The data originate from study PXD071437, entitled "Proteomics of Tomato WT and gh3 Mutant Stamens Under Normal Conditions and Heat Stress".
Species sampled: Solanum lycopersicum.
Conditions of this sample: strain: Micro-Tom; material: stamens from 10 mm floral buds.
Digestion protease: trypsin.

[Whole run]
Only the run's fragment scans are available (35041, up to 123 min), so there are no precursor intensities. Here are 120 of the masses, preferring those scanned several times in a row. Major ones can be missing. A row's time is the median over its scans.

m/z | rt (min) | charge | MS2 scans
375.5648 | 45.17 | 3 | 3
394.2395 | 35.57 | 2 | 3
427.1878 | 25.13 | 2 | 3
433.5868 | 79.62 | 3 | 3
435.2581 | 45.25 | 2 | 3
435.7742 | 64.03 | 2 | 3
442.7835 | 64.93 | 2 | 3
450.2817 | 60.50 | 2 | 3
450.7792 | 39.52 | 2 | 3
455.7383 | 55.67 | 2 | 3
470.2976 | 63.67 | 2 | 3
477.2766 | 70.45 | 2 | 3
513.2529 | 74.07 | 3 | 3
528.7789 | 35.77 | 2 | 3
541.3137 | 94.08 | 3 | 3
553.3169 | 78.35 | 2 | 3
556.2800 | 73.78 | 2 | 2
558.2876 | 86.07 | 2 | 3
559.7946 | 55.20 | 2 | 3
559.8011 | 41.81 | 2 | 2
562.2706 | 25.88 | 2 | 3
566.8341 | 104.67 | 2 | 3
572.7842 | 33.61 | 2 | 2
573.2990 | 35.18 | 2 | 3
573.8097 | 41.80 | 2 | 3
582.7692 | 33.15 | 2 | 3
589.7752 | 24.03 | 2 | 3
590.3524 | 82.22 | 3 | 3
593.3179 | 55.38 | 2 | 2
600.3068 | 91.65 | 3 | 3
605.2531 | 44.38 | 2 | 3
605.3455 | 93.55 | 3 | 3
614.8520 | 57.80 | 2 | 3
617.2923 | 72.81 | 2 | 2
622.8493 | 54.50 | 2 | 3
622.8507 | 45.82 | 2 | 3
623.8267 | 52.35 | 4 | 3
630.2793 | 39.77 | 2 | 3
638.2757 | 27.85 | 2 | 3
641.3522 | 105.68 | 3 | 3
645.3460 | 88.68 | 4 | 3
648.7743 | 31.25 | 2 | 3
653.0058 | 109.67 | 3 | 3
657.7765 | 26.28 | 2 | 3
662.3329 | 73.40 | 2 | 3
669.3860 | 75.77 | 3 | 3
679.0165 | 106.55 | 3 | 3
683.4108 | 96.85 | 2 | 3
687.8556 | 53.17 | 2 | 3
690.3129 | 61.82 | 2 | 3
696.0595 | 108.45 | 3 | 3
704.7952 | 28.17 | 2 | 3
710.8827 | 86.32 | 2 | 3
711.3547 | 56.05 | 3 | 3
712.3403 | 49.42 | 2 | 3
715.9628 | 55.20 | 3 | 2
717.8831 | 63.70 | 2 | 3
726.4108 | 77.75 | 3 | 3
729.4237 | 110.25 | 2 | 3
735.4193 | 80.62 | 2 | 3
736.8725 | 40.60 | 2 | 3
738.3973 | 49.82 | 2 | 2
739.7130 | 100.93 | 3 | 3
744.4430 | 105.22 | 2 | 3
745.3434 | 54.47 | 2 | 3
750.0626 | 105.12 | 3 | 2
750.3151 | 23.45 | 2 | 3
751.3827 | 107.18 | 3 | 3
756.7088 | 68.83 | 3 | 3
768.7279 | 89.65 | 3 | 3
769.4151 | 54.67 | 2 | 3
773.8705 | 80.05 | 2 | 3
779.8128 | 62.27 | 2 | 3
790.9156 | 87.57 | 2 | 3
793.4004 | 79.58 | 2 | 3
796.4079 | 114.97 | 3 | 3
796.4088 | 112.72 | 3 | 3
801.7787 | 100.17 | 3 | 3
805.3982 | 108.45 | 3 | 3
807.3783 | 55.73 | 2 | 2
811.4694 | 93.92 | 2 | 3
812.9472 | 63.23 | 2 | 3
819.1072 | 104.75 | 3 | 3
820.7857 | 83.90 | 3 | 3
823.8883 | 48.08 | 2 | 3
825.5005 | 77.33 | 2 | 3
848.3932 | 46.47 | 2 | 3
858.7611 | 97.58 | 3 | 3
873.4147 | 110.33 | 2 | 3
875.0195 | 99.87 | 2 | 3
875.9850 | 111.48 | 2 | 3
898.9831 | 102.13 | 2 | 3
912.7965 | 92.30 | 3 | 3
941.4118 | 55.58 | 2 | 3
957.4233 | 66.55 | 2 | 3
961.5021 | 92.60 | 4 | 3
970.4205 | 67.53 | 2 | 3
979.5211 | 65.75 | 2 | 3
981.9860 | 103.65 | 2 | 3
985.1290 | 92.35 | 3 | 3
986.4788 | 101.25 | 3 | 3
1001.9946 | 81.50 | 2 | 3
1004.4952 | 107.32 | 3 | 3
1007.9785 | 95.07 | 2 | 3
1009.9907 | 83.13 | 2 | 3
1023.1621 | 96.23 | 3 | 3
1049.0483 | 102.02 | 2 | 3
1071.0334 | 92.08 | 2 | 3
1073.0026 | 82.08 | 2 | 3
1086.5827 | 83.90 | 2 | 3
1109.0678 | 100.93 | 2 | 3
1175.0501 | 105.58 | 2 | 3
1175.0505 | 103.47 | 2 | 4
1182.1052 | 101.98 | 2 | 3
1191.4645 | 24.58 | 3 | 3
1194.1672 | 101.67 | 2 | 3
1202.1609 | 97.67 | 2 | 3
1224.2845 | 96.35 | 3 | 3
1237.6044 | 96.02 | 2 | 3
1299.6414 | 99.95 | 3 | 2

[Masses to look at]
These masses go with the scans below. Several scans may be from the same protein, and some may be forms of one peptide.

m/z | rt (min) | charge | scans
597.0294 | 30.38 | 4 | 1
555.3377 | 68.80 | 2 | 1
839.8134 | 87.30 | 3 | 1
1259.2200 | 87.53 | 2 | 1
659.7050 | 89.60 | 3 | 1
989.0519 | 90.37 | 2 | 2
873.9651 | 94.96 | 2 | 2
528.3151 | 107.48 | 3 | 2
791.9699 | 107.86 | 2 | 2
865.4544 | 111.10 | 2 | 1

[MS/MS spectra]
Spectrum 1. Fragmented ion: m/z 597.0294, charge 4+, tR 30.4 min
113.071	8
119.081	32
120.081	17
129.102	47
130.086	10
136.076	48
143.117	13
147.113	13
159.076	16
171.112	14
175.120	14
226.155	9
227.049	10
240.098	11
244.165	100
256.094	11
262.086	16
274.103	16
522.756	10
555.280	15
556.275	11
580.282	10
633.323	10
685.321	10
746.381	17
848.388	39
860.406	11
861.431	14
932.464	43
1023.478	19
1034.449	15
Assignment: unidentified

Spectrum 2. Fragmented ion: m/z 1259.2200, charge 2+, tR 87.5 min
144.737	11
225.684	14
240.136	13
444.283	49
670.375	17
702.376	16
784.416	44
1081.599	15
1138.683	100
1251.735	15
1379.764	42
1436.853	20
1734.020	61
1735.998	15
Assignment: GIIEKENPSIANIPILLNGSPVTK (strong)
Source protein: Wound-induced proteinase inhibitor 1 (LOC101247557, A0A3Q7I868)
Assignments:
1138.683  y11
1734.020  y17
444.283  y4
784.416  b7
1379.764  b13
1436.853  y14
670.375  b6
702.376  y7
1081.599  b10

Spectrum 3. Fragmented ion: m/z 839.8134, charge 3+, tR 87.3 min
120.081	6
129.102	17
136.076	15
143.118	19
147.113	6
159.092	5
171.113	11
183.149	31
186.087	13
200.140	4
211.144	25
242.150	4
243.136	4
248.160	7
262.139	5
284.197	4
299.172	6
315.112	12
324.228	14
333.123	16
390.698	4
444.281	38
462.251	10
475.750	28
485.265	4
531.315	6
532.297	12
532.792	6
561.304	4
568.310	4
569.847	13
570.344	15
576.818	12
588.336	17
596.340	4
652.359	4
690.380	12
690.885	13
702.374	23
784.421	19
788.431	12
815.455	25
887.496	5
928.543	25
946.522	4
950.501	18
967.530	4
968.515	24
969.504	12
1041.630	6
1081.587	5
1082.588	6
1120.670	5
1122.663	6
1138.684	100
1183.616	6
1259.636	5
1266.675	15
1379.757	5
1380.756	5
The same neutral mass as scan 2, in a different charge state and at about the same time. Recurring here: scan 2's b7, b10, b13, y4, y7 and y11.
Assignment: GIIEKENPSIANIPILLNGSPVTK (very strong)
Source protein: Wound-induced proteinase inhibitor 1 (LOC101247557, A0A3Q7I868)
Assignments:
1138.684  y11
444.281  y4
183.149  internal IP-CO
475.750  b9-H2O++
928.543  y9
211.144  internal IP
815.455  y8
968.515  b9
702.374  y7
143.118  a2
784.421  b7
950.501  b9-H2O
129.102  y1-H2O
588.336  y6
1266.675  b12
570.344  y11++ isotope
324.228  internal IPI
569.847  y11++
186.087  internal AN
690.885  b13++ isotope
690.380  b13++
532.297  b10-H2O++
576.818  b11++
171.113  b2
248.160  y2
1041.630  y10
147.113  y1
532.792  b10-NH3++
531.315  y5
299.172  internal IAN
1082.588  b10 isotope
1380.756  b13 isotope
1379.757  b13
1120.670  y11-H2O
1081.587  b10
243.136  internal IE
568.310  b11-NH3++
652.359  b6-H2O
284.197  b3
596.340  internal PSIANI

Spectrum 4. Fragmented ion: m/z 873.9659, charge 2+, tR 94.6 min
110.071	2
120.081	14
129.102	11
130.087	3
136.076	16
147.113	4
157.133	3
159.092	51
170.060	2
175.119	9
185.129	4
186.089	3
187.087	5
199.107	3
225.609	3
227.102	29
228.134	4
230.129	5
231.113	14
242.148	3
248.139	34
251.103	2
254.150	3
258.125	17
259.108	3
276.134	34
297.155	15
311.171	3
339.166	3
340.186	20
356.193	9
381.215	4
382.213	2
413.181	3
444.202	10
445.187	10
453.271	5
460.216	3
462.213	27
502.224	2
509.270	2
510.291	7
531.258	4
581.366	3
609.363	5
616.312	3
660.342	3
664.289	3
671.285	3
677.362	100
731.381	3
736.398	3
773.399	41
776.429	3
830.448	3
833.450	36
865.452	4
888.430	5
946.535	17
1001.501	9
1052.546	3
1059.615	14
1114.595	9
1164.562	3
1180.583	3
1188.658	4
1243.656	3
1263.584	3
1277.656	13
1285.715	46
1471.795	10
Assignment: QFWPELIGVPAQYAK (very strong)
Source protein: Wound-induced proteinase inhibitor 1 (LOC101247557, A0A3Q7I868)
Assignments:
677.362  y6
159.092  imm. W
1285.715  y12
833.450  y8
248.139  a2
276.134  b2
227.102  internal PE
462.213  b3
340.186  internal PEL
946.535  y9
258.125  b2-H2O
136.076  imm. Y
297.155  internal PAQ
120.081  imm. F
1059.615  y10
129.102  y1-H2O
445.187  b3-NH3
444.202  b3-H2O
1471.795  y13
510.291  internal PELIG
453.271  internal PELI
609.363  internal PELIGV
147.113  y1
865.452  precursor-NH3++
531.258  internal PAQYA
1188.658  y11
381.215  y3
776.429  y7
199.107  internal PE-CO
460.216  internal PAQY
130.087  y1-NH3
413.181  internal WPE
1052.546  b9-H2O
671.285  b5-NH3
254.150  internal GVP
259.108  b2-NH3
736.398  y13++
509.270  y4

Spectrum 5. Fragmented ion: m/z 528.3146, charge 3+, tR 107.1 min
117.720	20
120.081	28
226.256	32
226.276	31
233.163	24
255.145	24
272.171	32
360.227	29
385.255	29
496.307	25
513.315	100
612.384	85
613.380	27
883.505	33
Assignment: LFVNILGDVVQIPR (strong)
Source protein: Wound-induced proteinase inhibitor 1 (LOC101247557, A0A3Q7I868)
Assignments:
513.315  y4
612.384  y5
883.505  y8
272.171  y2
360.227  b3
385.255  y3
120.081  imm. F
255.145  y2-NH3
233.163  a2

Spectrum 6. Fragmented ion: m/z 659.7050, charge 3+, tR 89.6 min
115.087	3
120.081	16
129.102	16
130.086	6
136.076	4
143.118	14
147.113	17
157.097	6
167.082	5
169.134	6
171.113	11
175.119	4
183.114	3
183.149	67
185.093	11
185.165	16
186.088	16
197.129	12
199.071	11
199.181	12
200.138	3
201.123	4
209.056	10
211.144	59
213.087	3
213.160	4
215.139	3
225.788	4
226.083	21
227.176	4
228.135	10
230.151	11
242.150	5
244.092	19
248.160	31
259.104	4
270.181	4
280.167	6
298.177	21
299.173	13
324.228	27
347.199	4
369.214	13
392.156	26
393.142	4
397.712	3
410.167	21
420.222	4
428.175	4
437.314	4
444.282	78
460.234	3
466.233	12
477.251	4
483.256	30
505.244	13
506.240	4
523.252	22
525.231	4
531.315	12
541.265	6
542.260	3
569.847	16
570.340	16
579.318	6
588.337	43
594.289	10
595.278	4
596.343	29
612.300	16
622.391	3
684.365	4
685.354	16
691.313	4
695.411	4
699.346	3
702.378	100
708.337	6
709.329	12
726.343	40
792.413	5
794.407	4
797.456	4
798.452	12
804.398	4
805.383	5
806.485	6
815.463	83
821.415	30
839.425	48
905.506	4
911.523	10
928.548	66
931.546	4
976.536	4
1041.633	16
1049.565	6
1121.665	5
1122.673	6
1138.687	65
Compared with scan 3, the neutral mass is about 540.33 Da lighter. Recurring here: scan 3's y5, y6, y7, y8, y9, y10, y11 and y11++. Moved by the same mass: that scan's b7 to 244.092 (b2 here), b10 to 541.265 (b5 here), b12 to 726.343 (b7 here), b13 to 839.425 (b8 here).
Assignment: ENPSIANIPILLNGSPVTK (very strong)
Source protein: Wound-induced proteinase inhibitor 1 (LOC101247557, A0A3Q7I868)
Assignments:
702.378  y7
815.463  y8
444.282  y4
183.149  internal IP-CO
928.548  y9
1138.687  y11
211.144  internal IP
839.425  b8
588.337  y6
726.343  b7
248.160  y2
483.256  internal PSIAN
821.415  b8-H2O
596.343  internal PSIANI
324.228  internal IPI
523.252  b5-H2O
410.167  b4-H2O
226.083  b2-H2O
298.177  internal PSI
244.092  b2
147.113  y1
186.088  internal AN
129.102  y1-H2O
685.354  y7-NH3
612.300  b6
1041.633  y10
569.847  y11++
369.214  internal PSIA
299.173  internal IAN
199.181  internal IL-CO
531.315  y5
197.129  internal PV
230.151  y2-H2O
185.093  internal PS
594.289  b6-H2O
911.523  y9-NH3
228.135  internal NI
708.337  b7-H2O
169.134  internal PV-CO
130.086  y1-NH3
280.167  internal PSI-H2O
541.265  b5
1122.673  y11-NH3 isotope
157.097  internal PS-CO
1049.565  b10
1121.665  y11-NH3
167.082  internal PS-H2O
227.176  internal IL
595.278  b6-NH3
259.104  internal NGS
797.456  y8-H2O
201.123  internal SI
437.314  internal IPIL
428.175  b4
684.365  y7-H2O
200.138  internal NI-CO
183.114  internal SI-H2O

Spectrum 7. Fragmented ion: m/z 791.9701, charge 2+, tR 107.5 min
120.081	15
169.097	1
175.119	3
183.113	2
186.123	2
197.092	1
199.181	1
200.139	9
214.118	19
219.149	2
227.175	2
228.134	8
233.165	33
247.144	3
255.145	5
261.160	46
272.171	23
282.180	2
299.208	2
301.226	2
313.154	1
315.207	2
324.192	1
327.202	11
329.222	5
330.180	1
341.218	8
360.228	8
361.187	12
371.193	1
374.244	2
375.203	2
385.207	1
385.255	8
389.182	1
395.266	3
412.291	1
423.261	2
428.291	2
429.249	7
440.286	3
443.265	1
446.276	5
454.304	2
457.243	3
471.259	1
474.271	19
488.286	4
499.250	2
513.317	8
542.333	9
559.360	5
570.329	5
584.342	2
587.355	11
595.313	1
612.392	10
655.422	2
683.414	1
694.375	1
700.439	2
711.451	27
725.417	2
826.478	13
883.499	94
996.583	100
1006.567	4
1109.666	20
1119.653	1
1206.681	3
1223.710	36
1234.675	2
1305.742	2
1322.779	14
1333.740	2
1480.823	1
Same neutral mass as scan 5, at another charge and at about the same time. Recurring here: scan 5's b3, y2, y3, y4 and y8.
Assignment: LFVNILGDVVQIPR (very strong)
Source protein: Wound-induced proteinase inhibitor 1 (LOC101247557, A0A3Q7I868)
Assignments:
996.583  y9
883.499  y8
261.160  b2
1223.710  y11
233.165  a2
711.451  y6
272.171  y2
1109.666  y10
214.118  internal VN
474.271  b4
120.081  imm. F
1322.779  y12
826.478  y7
361.187  internal FVN
327.202  internal VNI
587.355  b5
200.139  internal NI-CO
341.218  internal NIL
360.228  b3
228.134  internal NI
513.317  y4
385.255  y3
570.329  b5-NH3
446.276  a4
559.360  a5
255.145  y2-NH3
440.286  internal VNIL
175.119  y1
247.144  internal FV
457.243  b4-NH3
1206.681  y11-NH3
219.149  internal FV-CO
186.123  internal VN-CO
227.175  internal IL
1305.742  y12-NH3
700.439  b6
683.414  b6-NH3
199.181  internal IL-CO
371.193  internal GDVV
385.207  internal LGDV

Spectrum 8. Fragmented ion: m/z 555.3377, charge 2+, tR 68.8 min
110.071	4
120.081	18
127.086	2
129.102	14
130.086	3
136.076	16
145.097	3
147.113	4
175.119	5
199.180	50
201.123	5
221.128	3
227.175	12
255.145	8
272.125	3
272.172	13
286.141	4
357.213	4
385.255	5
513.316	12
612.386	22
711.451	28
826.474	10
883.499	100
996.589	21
Against scan 5, the neutral mass is about 473.26 Da lighter. Recurring here: that scan's y2, y3, y4, y5 and y8.
Assignment: ILGDVVQIPR (very strong)
Source protein: Wound-induced proteinase inhibitor 1 (LOC101247557, A0A3Q7I868)
Assignments:
883.499  y8
199.180  a2
711.451  y6
612.386  y5
996.589  y9
272.172  y2
227.175  b2
513.316  y4
826.474  y7
255.145  y2-NH3
175.119  y1
385.255  y3
286.141  internal LGD
272.125  internal GDV

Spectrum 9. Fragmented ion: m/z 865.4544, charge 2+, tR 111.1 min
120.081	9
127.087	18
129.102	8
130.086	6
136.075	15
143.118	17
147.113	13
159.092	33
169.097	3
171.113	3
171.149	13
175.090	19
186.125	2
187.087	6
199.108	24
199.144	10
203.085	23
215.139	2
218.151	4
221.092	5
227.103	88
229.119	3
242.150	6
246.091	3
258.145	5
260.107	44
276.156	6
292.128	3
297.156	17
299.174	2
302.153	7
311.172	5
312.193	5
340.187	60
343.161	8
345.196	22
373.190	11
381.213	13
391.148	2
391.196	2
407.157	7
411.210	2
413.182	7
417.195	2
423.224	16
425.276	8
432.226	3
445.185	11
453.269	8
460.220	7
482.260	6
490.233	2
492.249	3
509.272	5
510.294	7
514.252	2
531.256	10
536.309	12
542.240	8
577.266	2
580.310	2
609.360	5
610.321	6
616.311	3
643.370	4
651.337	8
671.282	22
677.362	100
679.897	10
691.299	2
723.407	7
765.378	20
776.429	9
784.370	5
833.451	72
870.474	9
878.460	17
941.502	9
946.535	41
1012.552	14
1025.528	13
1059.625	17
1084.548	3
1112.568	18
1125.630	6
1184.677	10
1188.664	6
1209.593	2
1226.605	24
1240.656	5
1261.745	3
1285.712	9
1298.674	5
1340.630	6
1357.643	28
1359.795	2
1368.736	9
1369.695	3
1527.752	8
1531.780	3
Compared with scan 4, the neutral mass is about 17.02 Da lighter. The peaks in common include scan 4's y4, y6, y7, y8, y9, y10, y11 and y12. Shifted by that mass: that scan's b3 to 445.185.
Assignment: (-17.03)-QFWPELIGVPAQYAK (very strong)
Source protein: Wound-induced proteinase inhibitor 1 (LOC101247557, A0A3Q7I868)
Assignments:
677.362  y6
833.451  y8
340.187  internal PEL
946.535  y9
159.092  imm. W
671.282  b5
1059.625  y10
297.156  internal PAQ
136.075  imm. Y
147.113  y1
381.213  y3
445.185  b3
531.256  internal PAQYA
120.081  imm. F
1285.712  y12
776.429  y7
542.240  b4
129.102  y1-H2O
453.269  internal PELI
413.182  internal WPE
460.220  internal PAQY
510.294  internal PELIG
130.086  y1-NH3
1188.664  y11
784.370  b6
509.272  y4
609.360  internal PELIGV
218.151  y2
492.249  y4-NH3
580.310  y5
417.195  a3
Probably co-isolated: AMGIMNSFINDIFEK, charge 2, m/z 865.42; its peaks: b2 203.085, b3 260.107, y2 276.156, b4 373.190, y3 423.224, y4 536.309, y5 651.337, y6 765.378, y7 878.460, y8 1025.528, y9 1112.568, y10 1226.605, y11 1357.643, y13 1527.752

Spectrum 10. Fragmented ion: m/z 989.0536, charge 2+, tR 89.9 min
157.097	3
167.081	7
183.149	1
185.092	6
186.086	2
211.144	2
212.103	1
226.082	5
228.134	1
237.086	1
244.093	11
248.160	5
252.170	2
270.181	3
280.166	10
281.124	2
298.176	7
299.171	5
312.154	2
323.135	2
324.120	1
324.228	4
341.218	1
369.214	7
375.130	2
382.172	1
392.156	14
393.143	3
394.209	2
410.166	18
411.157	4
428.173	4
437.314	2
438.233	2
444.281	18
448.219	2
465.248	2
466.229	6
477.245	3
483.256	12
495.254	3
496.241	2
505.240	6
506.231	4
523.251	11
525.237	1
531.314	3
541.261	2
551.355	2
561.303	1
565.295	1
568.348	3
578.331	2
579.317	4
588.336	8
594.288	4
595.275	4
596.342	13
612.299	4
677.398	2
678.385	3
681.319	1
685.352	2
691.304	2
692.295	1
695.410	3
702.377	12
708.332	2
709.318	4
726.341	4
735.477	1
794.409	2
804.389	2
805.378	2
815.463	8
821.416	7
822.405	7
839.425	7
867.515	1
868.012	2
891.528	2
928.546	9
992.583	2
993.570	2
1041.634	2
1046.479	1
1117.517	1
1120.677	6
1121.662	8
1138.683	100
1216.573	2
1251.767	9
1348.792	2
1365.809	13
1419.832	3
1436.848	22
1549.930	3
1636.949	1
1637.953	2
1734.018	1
The same neutral mass as scan 6, at another charge and at about the same time. Recurring here: that scan's y4, y5, y6, y7, y8, y9, y10 and y11.
Assignment: ENPSIANIPILLNGSPVTK (very strong)
Source protein: Wound-induced proteinase inhibitor 1 (LOC101247557, A0A3Q7I868)
Assignments:
1138.683  y11
1436.848  y14
410.166  b4-H2O
444.281  y4
596.342  internal PSIANI
1365.809  y13
483.256  internal PSIAN
702.377  y7
523.251  b5-H2O
244.093  b2
280.166  internal PSI-H2O
928.546  y9
1251.767  y12
588.336  y6
815.463  y8
1121.662  y11-NH3
821.416  b8-H2O
839.425  b8
369.214  internal PSIA
167.081  internal PS-H2O
298.176  internal PSI
822.405  b8-NH3
185.092  internal PS
1120.677  y11-H2O
248.160  y2
226.082  b2-H2O
299.171  internal IAN
709.318  b7-NH3
612.299  b6
595.275  b6-NH3
324.228  internal IPI
726.341  b7
594.288  b6-H2O
428.173  b4
531.314  y5
1549.930  y15
1419.832  y14-NH3
157.097  internal PS-CO
708.332  b7-H2O
323.135  b3-H2O
1348.792  y13-NH3
1041.634  y10
211.144  internal IP
541.261  b5
685.352  y7-NH3
437.314  internal IPIL
868.012  y17++ isotope
186.086  internal AN
1637.953  y16 isotope
551.355  internal PILLN
1636.949  y16
1734.018  y17
324.120  b3-NH3
212.103  internal NP
183.149  internal IP-CO
341.218  internal LLN
867.515  y17++
228.134  internal NI

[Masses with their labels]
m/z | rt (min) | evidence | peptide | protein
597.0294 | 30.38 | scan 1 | unknown | -
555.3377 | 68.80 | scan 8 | ILGDVVQIPR | Wound-induced proteinase inhibitor 1 (A0A3Q7I868)
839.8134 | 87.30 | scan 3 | GIIEKENPSIANIPILLNGSPVTK | Wound-induced proteinase inhibitor 1 (A0A3Q7I868)
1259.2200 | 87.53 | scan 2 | GIIEKENPSIANIPILLNGSPVTK | Wound-induced proteinase inhibitor 1 (A0A3Q7I868)
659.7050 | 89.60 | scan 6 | ENPSIANIPILLNGSPVTK | Wound-induced proteinase inhibitor 1 (A0A3Q7I868)
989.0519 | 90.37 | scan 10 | ENPSIANIPILLNGSPVTK | Wound-induced proteinase inhibitor 1 (A0A3Q7I868)
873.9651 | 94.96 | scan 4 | QFWPELIGVPAQYAK | Wound-induced proteinase inhibitor 1 (A0A3Q7I868)
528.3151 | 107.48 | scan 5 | LFVNILGDVVQIPR | Wound-induced proteinase inhibitor 1 (A0A3Q7I868)
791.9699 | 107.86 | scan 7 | LFVNILGDVVQIPR | Wound-induced proteinase inhibitor 1 (A0A3Q7I868)
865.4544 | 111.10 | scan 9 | (-17.03)-QFWPELIGVPAQYAK | Wound-induced proteinase inhibitor 1 (A0A3Q7I868)

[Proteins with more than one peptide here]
- Scans 2, 3, 4, 5, 6, 7, 8, 9 and 10: 5 peptides of Wound-induced proteinase inhibitor 1 (LOC101247557, A0A3Q7I868). These scans cover residues 49-87 and 96-109 of its 111 residues.